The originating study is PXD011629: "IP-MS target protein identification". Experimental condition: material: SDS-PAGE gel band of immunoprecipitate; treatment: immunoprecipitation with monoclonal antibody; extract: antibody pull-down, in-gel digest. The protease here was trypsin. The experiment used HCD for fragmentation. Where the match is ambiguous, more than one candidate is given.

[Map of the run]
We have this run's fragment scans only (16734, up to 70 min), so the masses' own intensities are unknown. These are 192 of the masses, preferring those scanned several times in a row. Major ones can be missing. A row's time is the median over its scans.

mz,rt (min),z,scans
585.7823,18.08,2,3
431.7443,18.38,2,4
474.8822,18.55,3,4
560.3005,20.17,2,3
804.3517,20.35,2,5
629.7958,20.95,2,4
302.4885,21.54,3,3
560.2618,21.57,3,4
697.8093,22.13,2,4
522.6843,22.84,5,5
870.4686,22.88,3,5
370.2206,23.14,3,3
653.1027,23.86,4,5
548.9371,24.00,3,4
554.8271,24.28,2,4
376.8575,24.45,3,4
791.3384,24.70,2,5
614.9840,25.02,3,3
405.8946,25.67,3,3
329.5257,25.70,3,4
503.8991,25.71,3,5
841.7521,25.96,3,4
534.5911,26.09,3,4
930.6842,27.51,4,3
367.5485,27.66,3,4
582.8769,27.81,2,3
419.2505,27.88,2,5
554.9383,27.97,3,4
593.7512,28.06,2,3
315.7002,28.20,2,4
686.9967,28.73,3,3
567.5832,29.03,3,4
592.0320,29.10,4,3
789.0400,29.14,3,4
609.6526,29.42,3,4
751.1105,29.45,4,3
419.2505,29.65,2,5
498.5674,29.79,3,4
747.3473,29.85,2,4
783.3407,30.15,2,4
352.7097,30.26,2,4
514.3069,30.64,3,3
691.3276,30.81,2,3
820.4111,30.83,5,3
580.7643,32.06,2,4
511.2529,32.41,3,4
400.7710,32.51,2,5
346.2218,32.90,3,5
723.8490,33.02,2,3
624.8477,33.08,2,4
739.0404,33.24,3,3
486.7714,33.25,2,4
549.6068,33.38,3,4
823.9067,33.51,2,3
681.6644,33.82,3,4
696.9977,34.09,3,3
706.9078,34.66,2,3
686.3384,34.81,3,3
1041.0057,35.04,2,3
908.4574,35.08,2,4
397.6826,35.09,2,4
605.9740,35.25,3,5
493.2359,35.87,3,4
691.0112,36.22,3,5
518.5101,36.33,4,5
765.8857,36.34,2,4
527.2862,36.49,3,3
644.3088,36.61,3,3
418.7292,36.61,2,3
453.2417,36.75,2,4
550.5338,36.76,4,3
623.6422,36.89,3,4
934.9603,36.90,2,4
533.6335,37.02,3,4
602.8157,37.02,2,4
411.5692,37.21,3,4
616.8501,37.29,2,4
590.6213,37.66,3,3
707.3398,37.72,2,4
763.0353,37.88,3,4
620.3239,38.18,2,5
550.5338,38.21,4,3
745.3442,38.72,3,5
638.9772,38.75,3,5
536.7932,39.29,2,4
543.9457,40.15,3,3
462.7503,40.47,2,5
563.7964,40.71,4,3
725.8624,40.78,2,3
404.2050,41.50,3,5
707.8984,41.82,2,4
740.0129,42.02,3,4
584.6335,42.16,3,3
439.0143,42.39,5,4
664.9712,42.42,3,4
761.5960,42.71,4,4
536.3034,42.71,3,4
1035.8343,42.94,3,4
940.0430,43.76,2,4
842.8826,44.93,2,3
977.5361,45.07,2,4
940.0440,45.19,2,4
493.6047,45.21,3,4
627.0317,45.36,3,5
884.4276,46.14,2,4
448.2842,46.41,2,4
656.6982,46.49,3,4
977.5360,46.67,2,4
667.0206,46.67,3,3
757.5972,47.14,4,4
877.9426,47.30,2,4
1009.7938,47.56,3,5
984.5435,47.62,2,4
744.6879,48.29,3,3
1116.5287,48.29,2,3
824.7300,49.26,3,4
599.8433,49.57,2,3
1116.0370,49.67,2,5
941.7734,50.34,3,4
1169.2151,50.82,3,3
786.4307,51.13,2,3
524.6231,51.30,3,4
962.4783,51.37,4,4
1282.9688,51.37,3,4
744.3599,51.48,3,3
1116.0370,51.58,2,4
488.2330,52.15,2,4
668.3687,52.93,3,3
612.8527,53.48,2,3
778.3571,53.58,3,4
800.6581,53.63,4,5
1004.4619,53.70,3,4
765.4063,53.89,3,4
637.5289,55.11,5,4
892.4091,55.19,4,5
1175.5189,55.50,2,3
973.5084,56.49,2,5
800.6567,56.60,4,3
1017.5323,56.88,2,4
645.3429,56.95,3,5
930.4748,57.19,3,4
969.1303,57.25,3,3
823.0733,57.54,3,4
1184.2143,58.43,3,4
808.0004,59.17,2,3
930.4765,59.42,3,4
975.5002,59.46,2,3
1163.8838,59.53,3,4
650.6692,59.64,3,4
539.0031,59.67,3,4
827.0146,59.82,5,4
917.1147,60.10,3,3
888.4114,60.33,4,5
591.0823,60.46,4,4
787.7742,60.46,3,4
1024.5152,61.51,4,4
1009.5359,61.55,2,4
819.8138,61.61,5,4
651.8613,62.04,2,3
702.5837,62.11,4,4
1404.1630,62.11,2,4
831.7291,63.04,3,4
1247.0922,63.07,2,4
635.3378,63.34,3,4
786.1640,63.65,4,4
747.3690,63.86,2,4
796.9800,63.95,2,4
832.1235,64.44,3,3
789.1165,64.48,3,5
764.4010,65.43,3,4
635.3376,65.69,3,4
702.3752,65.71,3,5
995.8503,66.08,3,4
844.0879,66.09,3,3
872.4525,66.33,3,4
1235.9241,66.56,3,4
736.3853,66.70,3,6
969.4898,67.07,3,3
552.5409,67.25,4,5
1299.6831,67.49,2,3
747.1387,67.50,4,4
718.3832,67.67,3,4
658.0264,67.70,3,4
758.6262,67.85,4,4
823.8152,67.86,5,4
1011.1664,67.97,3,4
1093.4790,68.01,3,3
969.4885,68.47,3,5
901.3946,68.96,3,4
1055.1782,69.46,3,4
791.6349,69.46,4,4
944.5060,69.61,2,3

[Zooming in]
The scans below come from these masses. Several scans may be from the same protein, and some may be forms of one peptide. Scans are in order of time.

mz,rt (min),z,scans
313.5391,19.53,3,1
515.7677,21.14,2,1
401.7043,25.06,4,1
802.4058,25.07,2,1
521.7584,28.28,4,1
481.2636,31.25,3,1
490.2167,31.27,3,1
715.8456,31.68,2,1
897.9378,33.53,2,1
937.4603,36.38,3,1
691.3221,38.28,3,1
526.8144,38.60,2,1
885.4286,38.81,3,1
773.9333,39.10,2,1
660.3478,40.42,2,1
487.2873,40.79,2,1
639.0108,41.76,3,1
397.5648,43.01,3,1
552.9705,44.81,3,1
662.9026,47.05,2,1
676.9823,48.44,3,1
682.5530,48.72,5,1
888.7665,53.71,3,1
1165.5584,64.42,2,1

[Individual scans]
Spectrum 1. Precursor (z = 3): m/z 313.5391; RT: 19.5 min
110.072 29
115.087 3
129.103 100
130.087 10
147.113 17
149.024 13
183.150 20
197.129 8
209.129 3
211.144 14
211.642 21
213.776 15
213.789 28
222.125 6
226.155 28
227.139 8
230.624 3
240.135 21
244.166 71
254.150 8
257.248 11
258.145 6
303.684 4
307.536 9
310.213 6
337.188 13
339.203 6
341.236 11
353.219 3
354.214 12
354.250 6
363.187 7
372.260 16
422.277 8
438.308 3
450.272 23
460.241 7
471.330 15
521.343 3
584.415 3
Ions assigned:
| m/z | ion |
|---|---|
| 129.10 | y1-H2O+ |
| 130.09 | y1-NH3+ |
| 147.11 | y1+ |
| 226.16 | y2-H2O+ |
| 227.14 | y2-NH3+ |
| 240.14 | b2-H2O+ |
| 244.17 | y2+ |
| 258.15 | b2+ |
| 307.54 | p-H2O+++ |
| 310.21 | int(PIV) |
| 337.19 | b3-H2O+ |
| 341.24 | y6++ |
| 354.25 | y3-H2O+ |
| 372.26 | y3+ |
| 438.31 | int(KPIV) |
| 450.27 | b4-H2O+ |
| 471.33 | y4+ |
| 584.42 | y5+ |
Proposed sequence: EKPIVKPK, probability 99%
Source protein: KRR1 small subunit processome component homolog (KRR1, Q13601, Homo sapiens)

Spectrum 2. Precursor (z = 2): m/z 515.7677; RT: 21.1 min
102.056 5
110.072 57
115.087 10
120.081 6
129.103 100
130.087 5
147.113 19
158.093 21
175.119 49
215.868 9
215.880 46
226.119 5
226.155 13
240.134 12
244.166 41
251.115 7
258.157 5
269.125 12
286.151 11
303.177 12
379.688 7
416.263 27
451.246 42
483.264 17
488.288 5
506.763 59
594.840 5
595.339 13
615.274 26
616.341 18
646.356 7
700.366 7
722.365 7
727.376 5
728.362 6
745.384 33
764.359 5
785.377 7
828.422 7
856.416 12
Ions assigned:
| m/z | ion |
|---|---|
| 102.06 | a1+ |
| 158.09 | y1-NH3+ |
| 175.12 | y1+ |
| 258.16 | a2+ |
| 269.13 | b2-NH3+ |
| 286.15 | b2+ |
| 303.18 | y3+ |
| 416.26 | y4+ |
| 451.25 | y8++ |
| 506.76 | p-H2O++ |
| 615.27 | b5+ |
| 616.34 | y6+ |
| 700.37 | a6+ |
| 727.38 | y7-H2O+ |
| 728.36 | b6+ |
| 745.38 | y7+ |
| 785.38 | b7+ |
| 828.42 | a8+ |
| 856.42 | b8+ |
Proposed sequence: EREAELGAR, probability 99%
Source protein: Polyadenylate-binding protein 1 (PABPC1, P11940, Homo sapiens) (or a close relative)

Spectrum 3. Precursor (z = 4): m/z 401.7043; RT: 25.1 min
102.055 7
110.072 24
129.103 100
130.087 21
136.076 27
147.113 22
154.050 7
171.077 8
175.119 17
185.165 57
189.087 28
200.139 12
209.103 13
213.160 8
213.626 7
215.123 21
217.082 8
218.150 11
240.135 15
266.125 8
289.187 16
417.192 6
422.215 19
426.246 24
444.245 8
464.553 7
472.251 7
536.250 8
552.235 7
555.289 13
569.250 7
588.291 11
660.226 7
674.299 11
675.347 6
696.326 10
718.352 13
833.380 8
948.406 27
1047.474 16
Ions assigned:
| m/z | ion |
|---|---|
| 102.06 | imm E |
| 110.07 | imm H |
| 129.10 | y1-H2O+ |
| 130.09 | y1-NH3+ |
| 136.08 | imm Y |
| 147.11 | y1+ |
| 185.17 | a2+ |
| 189.09 | int(SE-CO) |
| 200.14 | y2-H2O+ |
| 209.10 | int(HA) |
| 213.16 | b2+ |
| 213.63 | y4++ |
| 217.08 | int(SE) |
| 218.15 | y2+ |
| 289.19 | y3+ |
| 417.19 | y7++ |
| 426.25 | y4+ |
| 444.25 | int(VSEK) |
| 464.55 | y12+++ |
| 555.29 | y5+ |
| 588.29 | y10++ |
| 696.33 | y12++ |
| 718.35 | y6+ |
| 833.38 | y7+ |
| 948.41 | y8+ |
| 1047.47 | y9+ |
Proposed sequence: LVSEKVDDYEHAAK, probability 99%
Source protein: mRNA cap guanine-N(7) methyltransferase (RNMT, O43148, Homo sapiens)

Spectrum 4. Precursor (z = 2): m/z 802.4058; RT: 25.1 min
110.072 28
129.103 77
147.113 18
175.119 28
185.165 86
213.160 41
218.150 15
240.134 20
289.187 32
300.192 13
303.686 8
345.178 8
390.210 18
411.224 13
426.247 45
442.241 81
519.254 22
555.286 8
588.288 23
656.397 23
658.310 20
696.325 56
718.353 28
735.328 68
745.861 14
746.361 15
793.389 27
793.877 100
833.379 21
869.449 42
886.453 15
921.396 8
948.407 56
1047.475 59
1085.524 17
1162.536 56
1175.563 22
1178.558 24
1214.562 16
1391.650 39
Same neutral mass as scan 3, at another charge and at about the same time. The peaks in common include scan 3's y4+, y5+, y6+, y7+, y8+, y9+, y10++ and y12++.
Ions assigned:
| m/z | ion |
|---|---|
| 110.07 | imm H |
| 129.10 | y1-H2O+ |
| 147.11 | y1+ |
| 185.17 | a2+ |
| 213.16 | b2+ |
| 218.15 | y2+ |
| 289.19 | y3+ |
| 300.19 | b3+ |
| 345.18 | int(SEK) |
| 411.22 | b4-H2O+ |
| 426.25 | y4+ |
| 555.29 | y5+ |
| 588.29 | y10++ |
| 656.40 | b6+ |
| 658.31 | b11++ |
| 696.33 | y12++ |
| 718.35 | y6+ |
| 745.86 | y13++ |
| 746.36 | y13++ 13C |
| 833.38 | y7+ |
| 886.45 | b8+ |
| 948.41 | y8+ |
| 1047.48 | y9+ |
| 1175.56 | y10+ |
| 1178.56 | b10+ |
| 1391.65 | y12+ |
Proposed sequence: LVSEKVDDYEHAAK, probability 90%
Source protein: mRNA cap guanine-N(7) methyltransferase (RNMT, O43148, Homo sapiens)
Probable second peptide in the scan: RLGDLQADSEESQR, charge 2, m/z 802.38; its peaks: y1+ 175.12, y3+ 390.21, b4+ 442.24, y4+ 519.25, y6+ 735.33, b8+ 869.45, y8+ 921.40, b10+ 1085.52, y10+ 1162.54, b11+ 1214.56

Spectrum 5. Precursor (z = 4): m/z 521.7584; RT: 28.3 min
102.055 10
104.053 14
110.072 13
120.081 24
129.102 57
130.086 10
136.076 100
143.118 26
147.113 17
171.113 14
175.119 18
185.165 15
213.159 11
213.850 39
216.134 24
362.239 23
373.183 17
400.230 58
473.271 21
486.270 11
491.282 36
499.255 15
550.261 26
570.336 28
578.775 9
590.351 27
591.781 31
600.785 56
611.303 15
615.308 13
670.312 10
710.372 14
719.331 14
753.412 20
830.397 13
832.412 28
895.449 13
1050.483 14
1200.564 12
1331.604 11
Ions assigned:
| m/z | ion |
|---|---|
| 102.06 | imm E |
| 104.05 | imm M |
| 110.07 | imm H |
| 129.10 | y1-H2O+ |
| 130.09 | y1-NH3+ |
| 136.08 | imm Y |
| 143.12 | a2+ |
| 147.11 | y1+ |
| 171.11 | b2+ |
| 185.17 | int(VI-CO) |
| 213.16 | int(VI) |
| 216.13 | int(SK) |
| 362.24 | y3+ |
| 473.27 | y4-H2O+ |
| 491.28 | y4+ |
| 550.26 | b9++ |
| 590.35 | y5+ |
| 591.78 | b10-H2O++ |
| 600.79 | b10++ |
| 753.41 | y6+ |
| 1200.56 | b10+ |
| 1331.60 | b11+ |
Proposed sequence: AVIHYRDDETMYVESKK, probability 99%
Source protein: Actin-related protein 2/3 complex subunit 2 (ARPC2, O15144, Homo sapiens)
Probable second peptide in the scan: LTRDETNYGIPQR, charge 3, m/z 521.60; its peaks: y1+ 175.12, y3+ 400.23, b4+ 486.27, y5+ 570.34, b5+ 615.31, b7+ 830.40, b9+ 1050.48

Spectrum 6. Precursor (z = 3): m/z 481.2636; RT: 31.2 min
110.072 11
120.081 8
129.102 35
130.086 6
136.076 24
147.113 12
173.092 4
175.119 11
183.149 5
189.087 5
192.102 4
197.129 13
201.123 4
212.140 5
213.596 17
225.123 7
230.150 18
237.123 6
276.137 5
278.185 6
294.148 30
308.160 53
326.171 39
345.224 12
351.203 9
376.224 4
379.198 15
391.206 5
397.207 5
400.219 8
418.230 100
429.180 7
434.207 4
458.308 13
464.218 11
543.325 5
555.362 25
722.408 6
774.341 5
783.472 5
Ions assigned:
| m/z | ion |
|---|---|
| 110.07 | imm H |
| 136.08 | imm Y |
| 175.12 | y1+ |
| 237.12 | a2+ |
| 278.19 | y5++ |
| 326.17 | int(DIP) |
| 345.22 | y3+ |
| 458.31 | y4+ |
| 555.36 | y5+ |
| 774.34 | b6+ |
| 783.47 | y7+ |
Proposed sequence: YTEHKDIPLGIR, probability 99%
Source protein: Nuclear protein localization protein 4 homolog (NPLOC4, Q8TAT6, Homo sapiens)

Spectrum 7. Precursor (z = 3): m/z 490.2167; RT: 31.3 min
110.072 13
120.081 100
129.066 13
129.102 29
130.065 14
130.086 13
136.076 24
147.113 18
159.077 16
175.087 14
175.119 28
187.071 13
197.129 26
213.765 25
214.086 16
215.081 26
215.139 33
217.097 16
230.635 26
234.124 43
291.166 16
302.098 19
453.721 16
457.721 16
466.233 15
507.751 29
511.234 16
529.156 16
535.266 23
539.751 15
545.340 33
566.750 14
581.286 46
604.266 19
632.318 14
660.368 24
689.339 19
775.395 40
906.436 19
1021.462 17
Ions assigned:
| m/z | ion |
|---|---|
| 120.08 | imm F |
| 129.10 | y1-H2O+ |
| 130.09 | y1-NH3+ |
| 147.11 | y1+ |
| 234.12 | a2+ |
| 302.10 | int(GED) |
| 453.72 | y7++ |
| 511.23 | y8++ |
| 545.34 | y4+ |
| 566.75 | y9-H2O++ |
| 604.27 | y10++ |
| 660.37 | y5+ |
| 775.40 | y6+ |
| 906.44 | y7+ |
| 1021.46 | y8+ |
Proposed sequence: NFGEDMDDERLK, probability 99%
Source protein: Polyadenylate-binding protein 1 (PABPC1, P11940, Homo sapiens) (or a close relative)

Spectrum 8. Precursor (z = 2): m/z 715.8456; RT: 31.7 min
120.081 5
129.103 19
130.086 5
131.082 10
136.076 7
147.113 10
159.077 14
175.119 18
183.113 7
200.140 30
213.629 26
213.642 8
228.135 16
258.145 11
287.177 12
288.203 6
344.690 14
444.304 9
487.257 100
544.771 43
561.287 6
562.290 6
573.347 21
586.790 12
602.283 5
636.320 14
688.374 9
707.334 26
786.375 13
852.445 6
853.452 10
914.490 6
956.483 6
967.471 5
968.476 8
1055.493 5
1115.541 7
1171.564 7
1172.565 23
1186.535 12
Ions assigned:
| m/z | ion |
|---|---|
| 175.12 | y1+ |
| 200.14 | a2+ |
| 228.14 | b2+ |
| 288.20 | y2+ |
| 444.30 | y3+ |
| 487.26 | y8++ |
| 544.77 | y9++ |
| 573.35 | y4+ |
| 602.28 | y10++ |
| 688.37 | y5+ |
| 707.33 | p-NH3++ |
| 786.38 | y6-NH3+ |
| 956.48 | y8-NH3+ |
| 1186.54 | y10-NH3+ |
Proposed sequence: NLDDGLDDERLR, probability 50%; or NLDDGIDDERLR, probability 50%
Source protein: Polyadenylate-binding protein 1 (PABPC1, P11940, Homo sapiens) (or a close relative)

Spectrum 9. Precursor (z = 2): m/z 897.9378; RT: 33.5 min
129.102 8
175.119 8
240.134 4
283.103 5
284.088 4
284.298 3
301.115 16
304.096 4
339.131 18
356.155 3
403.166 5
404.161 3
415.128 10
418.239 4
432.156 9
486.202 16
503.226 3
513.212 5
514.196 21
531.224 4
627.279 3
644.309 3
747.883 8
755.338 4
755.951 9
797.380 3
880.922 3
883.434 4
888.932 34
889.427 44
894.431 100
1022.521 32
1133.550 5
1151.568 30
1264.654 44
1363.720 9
Ions assigned:
| m/z | ion |
|---|---|
| 175.12 | y1+ |
| 283.10 | b3-H2O+ |
| 284.09 | b3-NH3+ |
| 301.12 | b3+ |
| 304.10 | int(GDM) |
| 403.17 | int(GDMV) |
| 404.16 | a4+ |
| 415.13 | b4-NH3+ |
| 418.24 | y4+ |
| 432.16 | b4+ |
| 503.23 | a5+ |
| 513.21 | b5-H2O+ |
| 514.20 | b5-NH3+ |
| 531.22 | b5+ |
| 627.28 | b6-NH3+ |
| 644.31 | b6+ |
| 747.88 | y13++ |
| 755.34 | b7-H2O+ |
| 797.38 | y7+ |
| 883.43 | b8-H2O+ |
| 888.93 | p-H2O++ |
| 889.43 | p-NH3++ |
| 894.43 | y8+ |
| 1022.52 | y9+ |
| 1133.55 | y10-H2O+ |
| 1151.57 | y10+ |
| 1264.65 | y11+ |
| 1363.72 | y12+ |
Proposed sequence: QGDMVLEKPYSEATAR, probability 99%
Source protein: Mitochondrial inner membrane m-AAA protease component AFG3L2 (AFG3L2, Q9Y4W6, Homo sapiens)

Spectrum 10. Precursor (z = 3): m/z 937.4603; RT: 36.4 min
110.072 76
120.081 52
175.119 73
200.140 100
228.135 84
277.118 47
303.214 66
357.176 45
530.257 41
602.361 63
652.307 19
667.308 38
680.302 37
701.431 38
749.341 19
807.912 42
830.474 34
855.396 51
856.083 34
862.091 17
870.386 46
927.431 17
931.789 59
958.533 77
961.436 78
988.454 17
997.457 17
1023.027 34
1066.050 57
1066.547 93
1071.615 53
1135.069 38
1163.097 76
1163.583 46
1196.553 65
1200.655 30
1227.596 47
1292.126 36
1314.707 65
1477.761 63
Ions assigned:
| m/z | ion |
|---|---|
| 110.07 | imm H |
| 175.12 | y1+ |
| 200.14 | a2+ |
| 228.14 | b2+ |
| 303.21 | y2+ |
| 357.18 | b3+ |
| 602.36 | y5+ |
| 652.31 | a6+ |
| 667.31 | b13++ |
| 680.30 | b6+ |
| 701.43 | y6+ |
| 807.91 | y13++ |
| 830.47 | y7+ |
| 870.39 | b16++ |
| 931.79 | p-NH3+++ |
| 958.53 | y8+ |
| 1066.05 | y19++ |
| 1066.55 | y19++ 13C |
| 1071.62 | y9+ |
| 1163.10 | y21++ |
| 1196.55 | b12+ |
| 1200.66 | y10+ |
| 1227.60 | y22++ |
| 1292.13 | y23++ |
| 1314.71 | y11+ |
| 1477.76 | y12+ |
Proposed sequence: NLEEGHSSTVAAHYNELQEVGLEKR, probability 99%
Source protein: mRNA cap guanine-N(7) methyltransferase (RNMT, O43148, Homo sapiens)

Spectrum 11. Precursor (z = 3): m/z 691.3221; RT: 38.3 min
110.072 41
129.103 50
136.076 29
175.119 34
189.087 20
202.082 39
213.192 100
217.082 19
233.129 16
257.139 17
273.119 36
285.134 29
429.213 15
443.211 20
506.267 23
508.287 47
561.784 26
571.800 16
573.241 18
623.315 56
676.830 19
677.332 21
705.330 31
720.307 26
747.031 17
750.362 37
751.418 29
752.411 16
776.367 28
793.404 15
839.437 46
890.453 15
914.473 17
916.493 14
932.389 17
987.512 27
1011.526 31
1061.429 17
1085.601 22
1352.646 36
Ions assigned:
| m/z | ion |
|---|---|
| 110.07 | imm H |
| 136.08 | imm Y |
| 175.12 | y1+ |
| 202.08 | b2+ |
| 257.14 | int(HF-CO) |
| 273.12 | b3+ |
| 285.13 | int(HF) |
| 506.27 | y8++ |
| 508.29 | y4+ |
| 561.78 | y9-H2O++ |
| 573.24 | b5+ |
| 623.32 | y5+ |
| 676.83 | y11++ |
| 677.33 | y11++ 13C |
| 720.31 | b6+ |
| 750.36 | y12++ |
| 914.47 | y7+ |
| 932.39 | b8+ |
| 1011.53 | y8+ |
| 1061.43 | b9+ |
| 1352.65 | y11+ |
Proposed sequence: SNAYHFPDEPYKDGYIR, probability 99%
Source protein: Ufm1-specific protease 2 (UFSP2, Q9NUQ7, Homo sapiens)

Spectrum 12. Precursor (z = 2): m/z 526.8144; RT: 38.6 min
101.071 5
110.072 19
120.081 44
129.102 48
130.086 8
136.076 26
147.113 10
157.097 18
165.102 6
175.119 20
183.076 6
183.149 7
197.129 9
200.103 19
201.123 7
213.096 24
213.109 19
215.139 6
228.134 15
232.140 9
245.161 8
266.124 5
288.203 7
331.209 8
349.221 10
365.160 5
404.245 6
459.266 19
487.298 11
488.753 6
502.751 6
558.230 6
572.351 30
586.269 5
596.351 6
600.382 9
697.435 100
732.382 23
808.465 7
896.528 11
Ions assigned:
| m/z | ion |
|---|---|
| 101.07 | imm Q |
| 129.10 | a2+ |
| 157.10 | b2+ |
| 175.12 | y1+ |
| 200.10 | int(AQ) |
| 228.13 | b3+ |
| 288.20 | y2+ |
| 349.22 | y6++ |
| 487.30 | y4+ |
| 600.38 | y5+ |
| 697.44 | y6+ |
| 808.47 | y7-NH3+ |
| 896.53 | y8+ |
Proposed sequence: GVAQPLAQLR, probability 99%
Source protein: Smoothelin (SMTN, P53814, Homo sapiens)

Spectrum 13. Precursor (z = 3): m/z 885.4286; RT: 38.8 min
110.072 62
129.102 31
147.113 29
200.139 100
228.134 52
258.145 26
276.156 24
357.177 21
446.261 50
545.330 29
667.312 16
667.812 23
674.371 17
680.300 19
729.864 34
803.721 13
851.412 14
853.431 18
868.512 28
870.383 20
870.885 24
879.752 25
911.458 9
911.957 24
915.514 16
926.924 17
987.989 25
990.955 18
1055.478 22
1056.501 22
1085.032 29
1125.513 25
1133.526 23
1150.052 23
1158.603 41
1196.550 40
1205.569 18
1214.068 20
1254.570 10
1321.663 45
Relative to scan 10, the neutral mass is about 156.10 Da lighter. Recurring here: scan 10's b2+, b3+, b6+, b12+, b13++ and b16++. Moved by the same mass: that scan's y5+ to 446.26 (y4+ here), y6+ to 545.33 (y5+ here), y7+ to 674.37 (y6+ here), y9+ to 915.51 (y8+ here), y11+ to 1158.60 (y10+ here).
Ions assigned:
| m/z | ion |
|---|---|
| 110.07 | imm H |
| 129.10 | y1-H2O+ |
| 147.11 | y1+ |
| 200.14 | a2+ |
| 228.13 | b2+ |
| 258.15 | y2-H2O+ |
| 276.16 | y2+ |
| 357.18 | b3+ |
| 446.26 | y4+ |
| 545.33 | y5+ |
| 667.31 | b13++ |
| 667.81 | b13++ 13C |
| 674.37 | y6+ |
| 680.30 | b6+ |
| 729.86 | y12++ |
| 870.38 | b16++ |
| 870.89 | b16++ 13C |
| 879.75 | p-NH3+++ |
| 915.51 | y8+ |
| 926.92 | b17++ |
| 987.99 | y18++ |
| 990.96 | b18++ |
| 1055.48 | b19++ |
| 1085.03 | y20++ |
| 1125.51 | b11+ |
| 1133.53 | b21++ |
| 1158.60 | y10+ |
| 1196.55 | b12+ |
| 1205.57 | y22-NH3++ |
| 1214.07 | y22++ |
| 1321.66 | y11+ |
Proposed sequence: NLEEGHSSTVAAHYNELQEVGLEK, probability 99%
Source protein: mRNA cap guanine-N(7) methyltransferase (RNMT, O43148, Homo sapiens)

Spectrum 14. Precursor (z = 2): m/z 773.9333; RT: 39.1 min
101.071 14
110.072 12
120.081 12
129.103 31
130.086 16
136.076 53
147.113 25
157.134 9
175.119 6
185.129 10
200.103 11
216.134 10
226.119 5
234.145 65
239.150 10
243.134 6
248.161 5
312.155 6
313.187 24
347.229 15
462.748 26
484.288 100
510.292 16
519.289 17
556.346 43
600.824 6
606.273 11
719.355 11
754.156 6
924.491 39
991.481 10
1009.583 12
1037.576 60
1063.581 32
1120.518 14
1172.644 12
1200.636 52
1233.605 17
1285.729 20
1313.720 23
Ions assigned:
| m/z | ion |
|---|---|
| 101.07 | imm Q |
| 129.10 | y1-H2O+ |
| 130.09 | y1-NH3+ |
| 136.08 | imm Y |
| 147.11 | y1+ |
| 157.13 | int(AL-CO) |
| 185.13 | int(AL) |
| 216.13 | y2-H2O+ |
| 226.12 | int(PQ) |
| 234.15 | y2+ |
| 239.15 | b2-NH3+ |
| 347.23 | y3+ |
| 462.75 | b9++ |
| 484.29 | b4+ |
| 510.29 | y4+ |
| 519.29 | b10++ |
| 600.82 | b11++ |
| 924.49 | b9+ |
| 1009.58 | a10+ |
| 1037.58 | b10+ |
| 1063.58 | y10+ |
| 1172.64 | a11+ |
| 1200.64 | b11+ |
| 1285.73 | a12+ |
| 1313.72 | b12+ |
Proposed sequence: VRLDPQSGALYISK, probability 90%
Source protein: CD48 antigen (CD48, P09326, Homo sapiens)

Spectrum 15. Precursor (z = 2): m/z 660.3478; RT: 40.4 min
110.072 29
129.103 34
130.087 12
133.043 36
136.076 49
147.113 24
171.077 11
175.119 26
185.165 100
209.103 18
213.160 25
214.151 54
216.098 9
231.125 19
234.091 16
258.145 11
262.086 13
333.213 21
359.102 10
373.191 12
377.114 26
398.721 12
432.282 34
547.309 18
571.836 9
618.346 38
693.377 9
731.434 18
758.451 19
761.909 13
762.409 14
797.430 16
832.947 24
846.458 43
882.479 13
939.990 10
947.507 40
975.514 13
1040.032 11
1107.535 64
Ions assigned:
| m/z | ion |
|---|---|
| 129.10 | y1-H2O+ |
| 130.09 | y1-NH3+ |
| 133.04 | imm C(cam) |
| 147.11 | y1+ |
| 185.17 | a2+ |
| 213.16 | b2+ |
| 234.09 | int(C[Carbamidomethyl]T-CO) |
| 262.09 | int(C[Carbamidomethyl]T) |
| 333.21 | y3+ |
| 359.10 | int(C[Carbamidomethyl]TD-H2O) |
| 373.19 | b3+ |
| 377.11 | int(C[Carbamidomethyl]TD) |
| 432.28 | y4+ |
| 547.31 | y5+ |
| 618.35 | y6+ |
| 731.43 | y7+ |
| 846.46 | y8+ |
| 947.51 | y9+ |
| 1107.54 | y10+ |
Proposed sequence: LVC[Carbamidomethyl]TDIADVSVK, probability 99%
Source protein: mRNA cap guanine-N(7) methyltransferase (RNMT, O43148, Homo sapiens)

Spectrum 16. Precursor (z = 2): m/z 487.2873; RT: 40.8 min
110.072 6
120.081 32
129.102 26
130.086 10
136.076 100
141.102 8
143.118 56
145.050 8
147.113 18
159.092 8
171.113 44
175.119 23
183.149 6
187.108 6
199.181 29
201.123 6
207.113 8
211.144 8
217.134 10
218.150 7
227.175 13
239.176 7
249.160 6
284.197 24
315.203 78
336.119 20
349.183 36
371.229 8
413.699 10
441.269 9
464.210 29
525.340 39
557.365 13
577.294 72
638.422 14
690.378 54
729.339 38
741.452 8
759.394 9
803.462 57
Ions assigned:
| m/z | ion |
|---|---|
| 143.12 | a2+ |
| 171.11 | b2+ |
| 175.12 | y1+ |
| 199.18 | int(LL-CO) |
| 227.18 | int(LL) |
| 284.20 | b3+ |
| 349.18 | y3+ |
| 464.21 | y4+ |
| 577.29 | y5+ |
| 690.38 | y6+ |
| 803.46 | y7+ |
Proposed sequence: AVLLLDSSR, probability 99%
Source protein: Jerky protein homolog (JRK, O75564, Homo sapiens)

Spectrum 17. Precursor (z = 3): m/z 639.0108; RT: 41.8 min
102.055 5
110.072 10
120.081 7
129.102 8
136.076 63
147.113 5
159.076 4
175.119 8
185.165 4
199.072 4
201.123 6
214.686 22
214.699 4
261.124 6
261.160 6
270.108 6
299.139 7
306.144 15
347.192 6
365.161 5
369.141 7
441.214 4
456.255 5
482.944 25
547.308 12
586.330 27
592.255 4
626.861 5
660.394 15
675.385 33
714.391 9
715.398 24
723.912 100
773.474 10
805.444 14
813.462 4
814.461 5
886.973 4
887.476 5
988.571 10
Ions assigned:
| m/z | ion |
|---|---|
| 136.08 | imm Y |
| 175.12 | y1+ |
| 261.12 | int(YP) |
| 306.14 | b3+ |
| 456.26 | y4+ |
| 626.86 | y11++ |
| 675.39 | y12++ |
| 715.40 | y13-NH3++ |
| 723.91 | y13++ |
| 805.44 | y14++ |
| 886.97 | y15++ |
| 887.48 | y15++ 13C |
Proposed sequence: AAYYPPSQIAQLRPSPR, probability 90%
Source protein: Polyadenylate-binding protein 1 (PABPC1, P11940, Homo sapiens)

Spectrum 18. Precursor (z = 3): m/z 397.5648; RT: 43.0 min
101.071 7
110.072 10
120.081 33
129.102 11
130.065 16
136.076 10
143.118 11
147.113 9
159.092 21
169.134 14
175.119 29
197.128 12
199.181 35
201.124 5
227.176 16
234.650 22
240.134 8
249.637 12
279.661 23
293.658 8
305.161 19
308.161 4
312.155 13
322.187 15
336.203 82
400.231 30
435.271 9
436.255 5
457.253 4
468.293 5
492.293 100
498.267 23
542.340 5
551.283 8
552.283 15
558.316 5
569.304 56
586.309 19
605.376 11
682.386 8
Ions assigned:
| m/z | ion |
|---|---|
| 120.08 | imm F |
| 159.09 | imm W |
| 175.12 | y1+ |
| 293.66 | b4++ |
| 305.16 | y2-NH3+ |
| 322.19 | y2+ |
| 400.23 | b3+ |
| 435.27 | y3+ |
| 492.29 | y4+ |
| 558.32 | a4+ |
| 586.31 | b4+ |
| 605.38 | y5+ |
Proposed sequence: RKDWIGIFR, probability 99%
Source protein: Calcium-binding and coiled-coil domain-containing protein 2 (CALCOCO2, Q13137, Homo sapiens)

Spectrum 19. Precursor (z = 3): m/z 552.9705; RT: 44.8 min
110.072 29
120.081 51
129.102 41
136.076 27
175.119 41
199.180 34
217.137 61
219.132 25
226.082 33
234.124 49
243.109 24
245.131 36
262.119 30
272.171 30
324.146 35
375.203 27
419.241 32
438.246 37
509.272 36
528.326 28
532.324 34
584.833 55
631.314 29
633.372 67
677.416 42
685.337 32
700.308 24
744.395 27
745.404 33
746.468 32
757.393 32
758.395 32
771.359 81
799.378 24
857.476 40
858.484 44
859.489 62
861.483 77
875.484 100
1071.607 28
Ions assigned:
| m/z | ion |
|---|---|
| 110.07 | imm H |
| 120.08 | imm F |
| 175.12 | y1+ |
| 234.12 | a2+ |
| 262.12 | b2+ |
| 375.20 | b3+ |
| 438.25 | y8++ |
| 584.83 | y11++ |
| 875.48 | y8+ |
| 1071.61 | y10+ |
Proposed sequence: NFINPPVPLQGPHAR, probability 90%
Source protein: Jerky protein homolog (JRK, O75564, Homo sapiens)

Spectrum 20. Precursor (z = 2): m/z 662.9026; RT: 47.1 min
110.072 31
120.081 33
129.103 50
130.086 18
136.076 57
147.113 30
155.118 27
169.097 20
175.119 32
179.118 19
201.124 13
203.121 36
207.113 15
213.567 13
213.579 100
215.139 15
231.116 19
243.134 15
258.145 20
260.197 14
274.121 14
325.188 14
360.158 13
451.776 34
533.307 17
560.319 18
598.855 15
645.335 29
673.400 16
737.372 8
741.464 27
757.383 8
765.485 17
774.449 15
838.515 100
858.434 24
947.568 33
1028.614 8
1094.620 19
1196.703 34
Ions assigned:
| m/z | ion |
|---|---|
| 110.07 | imm H |
| 129.10 | y1-H2O+ |
| 130.09 | y1-NH3+ |
| 136.08 | imm Y |
| 147.11 | y1+ |
| 260.20 | y2+ |
| 451.78 | b8++ |
| 533.31 | b9++ |
| 560.32 | y4+ |
| 598.86 | y10++ |
| 673.40 | y5+ |
| 765.49 | b7+ |
| 1028.61 | y8+ |
| 1196.70 | y10+ |
Proposed sequence: KPALELLHYLK, probability 99%
Source protein: Small ribosomal subunit protein mS29 (DAP3, P51398, Homo sapiens)

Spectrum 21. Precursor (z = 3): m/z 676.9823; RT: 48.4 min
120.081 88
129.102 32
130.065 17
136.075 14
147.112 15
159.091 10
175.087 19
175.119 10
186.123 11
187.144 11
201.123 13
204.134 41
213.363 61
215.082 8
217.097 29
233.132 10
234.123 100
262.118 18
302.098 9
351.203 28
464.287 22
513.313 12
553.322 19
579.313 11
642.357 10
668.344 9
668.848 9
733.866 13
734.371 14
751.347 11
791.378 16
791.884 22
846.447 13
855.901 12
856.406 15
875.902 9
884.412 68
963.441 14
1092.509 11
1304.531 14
Against scan 7, this peptide measures about 560.30 Da heavier. Recurring here: scan 7's y1+. Shifted by that mass, divided by the ion's charge: scan 7's y7++ to 733.87 (y12++ here), y8++ to 791.38 (y13++ here), y10++ to 884.41 (y15++ here).
Ions assigned:
| m/z | ion |
|---|---|
| 120.08 | imm F |
| 129.10 | y1-H2O+ |
| 147.11 | y1+ |
| 186.12 | y2-H2O+ |
| 204.13 | y2+ |
| 234.12 | a2+ |
| 262.12 | b2+ |
| 302.10 | int(GED) |
| 351.20 | y3+ |
| 464.29 | y4+ |
| 513.31 | int(RLKD) |
| 553.32 | y9++ |
| 579.31 | y5+ |
| 668.34 | y11++ |
| 668.85 | y11++ 13C |
| 733.87 | y12++ |
| 734.37 | y12++ 13C |
| 791.38 | y13++ |
| 791.88 | y13++ 13C |
| 855.90 | y14++ |
| 856.41 | y14++ 13C |
| 875.90 | y15-NH3++ |
| 884.41 | y15++ |
Proposed sequence: NFGEDMDDERLKDLFGK, probability 99%
Source protein: Polyadenylate-binding protein 1 (PABPC1, P11940, Homo sapiens) (or a close relative)

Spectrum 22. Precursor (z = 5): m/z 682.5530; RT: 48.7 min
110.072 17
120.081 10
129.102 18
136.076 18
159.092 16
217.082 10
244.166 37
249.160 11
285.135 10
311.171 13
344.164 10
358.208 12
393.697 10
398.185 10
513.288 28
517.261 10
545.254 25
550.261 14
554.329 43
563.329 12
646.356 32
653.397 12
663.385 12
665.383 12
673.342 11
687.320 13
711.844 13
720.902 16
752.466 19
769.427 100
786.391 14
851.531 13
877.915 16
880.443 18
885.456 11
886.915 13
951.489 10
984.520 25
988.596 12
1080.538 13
Ions assigned:
| m/z | ion |
|---|---|
| 110.07 | imm H |
| 120.08 | imm F |
| 129.10 | y1-H2O+ |
| 159.09 | imm W |
| 217.08 | int(DT) |
| 244.17 | y2+ |
| 285.14 | int(HF) |
| 311.17 | int(PVN) |
| 358.21 | y3+ |
| 398.19 | b3+ |
| 513.29 | y14+++ |
| 517.26 | a4+ |
| 545.25 | b4+ |
| 550.26 | int(PDTVH) |
| 554.33 | y5+ |
| 563.33 | y10++ |
| 653.40 | y6+ |
| 663.39 | y12++ |
| 687.32 | int(PDTVHH) |
| 720.90 | y13++ |
| 752.47 | y7+ |
| 769.43 | y14++ |
| 851.53 | y8+ |
| 877.92 | b15-H2O++ |
| 886.92 | b15++ |
| 984.52 | y18++ |
| 988.60 | y9+ |
Proposed sequence: IM[Oxidation]HFPTWVDLKGEDSVPDTVHHVVVPVNPK, probability 99%
Source protein: ATP-dependent RNA helicase DDX1 (DDX1, Q92499, Homo sapiens)

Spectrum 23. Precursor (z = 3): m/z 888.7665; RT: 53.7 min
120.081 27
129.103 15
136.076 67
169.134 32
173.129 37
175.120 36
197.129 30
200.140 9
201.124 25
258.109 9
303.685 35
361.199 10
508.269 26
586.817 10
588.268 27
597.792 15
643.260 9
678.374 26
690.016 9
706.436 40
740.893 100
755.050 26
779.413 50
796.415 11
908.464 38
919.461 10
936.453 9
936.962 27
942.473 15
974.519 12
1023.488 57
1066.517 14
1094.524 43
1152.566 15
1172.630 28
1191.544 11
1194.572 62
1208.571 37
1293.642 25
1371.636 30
Ions assigned:
| m/z | ion |
|---|---|
| 120.08 | imm F |
| 136.08 | imm Y |
| 173.13 | a2+ |
| 175.12 | y1+ |
| 201.12 | b2+ |
| 258.11 | int(EQ) |
| 361.20 | y2+ |
| 508.27 | y3+ |
| 597.79 | b12++ |
| 678.37 | y5+ |
| 779.41 | b8+ |
| 908.46 | y7+ |
| 919.46 | b10-H2O+ |
| 1023.49 | y8+ |
| 1066.52 | b11+ |
| 1094.52 | y9+ |
| 1191.54 | y10-NH3+ |
| 1194.57 | b12+ |
| 1208.57 | y10+ |
| 1293.64 | b13+ |
| 1371.64 | y11+ |
Proposed sequence: SLAAEHGLSAEQVYNADETGLFWR, probability 90%
Source protein: Jerky protein homolog (JRK, O75564, Homo sapiens)

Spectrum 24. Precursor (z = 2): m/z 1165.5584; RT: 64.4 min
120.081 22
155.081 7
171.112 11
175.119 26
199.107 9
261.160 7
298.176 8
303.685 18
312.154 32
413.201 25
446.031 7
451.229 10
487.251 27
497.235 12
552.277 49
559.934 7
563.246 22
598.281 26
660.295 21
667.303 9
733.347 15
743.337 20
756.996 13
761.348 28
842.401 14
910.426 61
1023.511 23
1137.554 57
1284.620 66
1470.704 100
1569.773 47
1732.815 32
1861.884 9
Ions assigned:
| m/z | ion |
|---|---|
| 120.08 | imm F |
| 171.11 | a2+ |
| 175.12 | y1+ |
| 199.11 | b2+ |
| 298.18 | b3+ |
| 312.15 | int(PVD) |
| 413.20 | b4+ |
| 451.23 | y3+ |
| 497.24 | int(PVDGQ) |
| 552.28 | y4+ |
| 598.28 | b6+ |
| 660.30 | int(PVDGQY) |
| 667.30 | y5+ |
| 733.35 | a7+ |
| 743.34 | b7-H2O+ |
| 761.35 | b7+ |
| 842.40 | b8-H2O+ |
| 910.43 | y8+ |
| 1023.51 | y9+ |
| 1137.55 | y10+ |
| 1284.62 | y11+ |
| 1470.70 | y12+ |
| 1569.77 | y13+ |
| 1732.82 | y14+ |
| 1861.88 | b17-H2O+ |
Proposed sequence: TPVDGQYVWFNIGSVDTFER, probability 99%
Source protein: Mitochondrial inner membrane m-AAA protease component AFG3L2 (AFG3L2, Q9Y4W6, Homo sapiens)

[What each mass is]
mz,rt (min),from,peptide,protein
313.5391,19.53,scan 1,EKPIVKPK,KRR1
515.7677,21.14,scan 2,EREAELGAR,PABPC1 (or a close relative)
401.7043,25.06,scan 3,LVSEKVDDYEHAAK,RNMT
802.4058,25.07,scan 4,LVSEKVDDYEHAAK,RNMT
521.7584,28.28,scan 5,AVIHYRDDETMYVESKK,ARPC2
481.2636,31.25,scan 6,YTEHKDIPLGIR,NPLOC4
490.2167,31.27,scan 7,NFGEDMDDERLK,PABPC1 (or a close relative)
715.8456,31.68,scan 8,NLDDGLDDERLR (I or L uncertain),PABPC1 (or a close relative)
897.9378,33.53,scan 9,QGDMVLEKPYSEATAR,AFG3L2
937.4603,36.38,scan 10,NLEEGHSSTVAAHYNELQEVGLEKR,RNMT
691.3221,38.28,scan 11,SNAYHFPDEPYKDGYIR,UFSP2
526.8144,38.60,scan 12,GVAQPLAQLR,SMTN
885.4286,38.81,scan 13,NLEEGHSSTVAAHYNELQEVGLEK,RNMT
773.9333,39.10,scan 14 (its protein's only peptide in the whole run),VRLDPQSGALYISK,CD48 (rests on one peptide)
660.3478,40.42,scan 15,LVC[Carbamidomethyl]TDIADVSVK,RNMT
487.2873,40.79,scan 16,AVLLLDSSR,JRK
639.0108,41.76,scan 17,AAYYPPSQIAQLRPSPR,PABPC1
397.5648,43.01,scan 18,RKDWIGIFR,CALCOCO2
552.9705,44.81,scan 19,NFINPPVPLQGPHAR,JRK
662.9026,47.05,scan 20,KPALELLHYLK,DAP3
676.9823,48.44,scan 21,NFGEDMDDERLKDLFGK,PABPC1 (or a close relative)
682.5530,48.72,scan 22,IM[Oxidation]HFPTWVDLKGEDSVPDTVHHVVVPVNPK,DDX1
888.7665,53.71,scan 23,SLAAEHGLSAEQVYNADETGLFWR,JRK
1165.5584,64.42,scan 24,TPVDGQYVWFNIGSVDTFER,AFG3L2

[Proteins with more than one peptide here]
- Scans 2, 7, 8, 17 and 21: 5 peptides of Polyadenylate-binding protein 1 (PABPC1, P11940, Homo sapiens). These scans cover residues 178-186, 197-213, 300-311 and 420-436 of its 636 residues. 4 of the peptides could also come from a close relative.
- Scans 3, 4, 10, 13 and 15: 4 peptides of mRNA cap guanine-N(7) methyltransferase (RNMT, O43148, Homo sapiens). These scans cover residues 140-164, 223-234 and 429-442 of its 476 residues.
- Scans 9 and 24: 2 peptides of Mitochondrial inner membrane m-AAA protease component AFG3L2 (AFG3L2, Q9Y4W6, Homo sapiens). These scans cover residues 205-224 and 680-695 of its 797 residues.
- Scans 16, 19 and 23: 3 peptides of Jerky protein homolog (JRK, O75564, Homo sapiens). These scans cover residues 171-194, 294-302 and 342-356 of its 556 residues.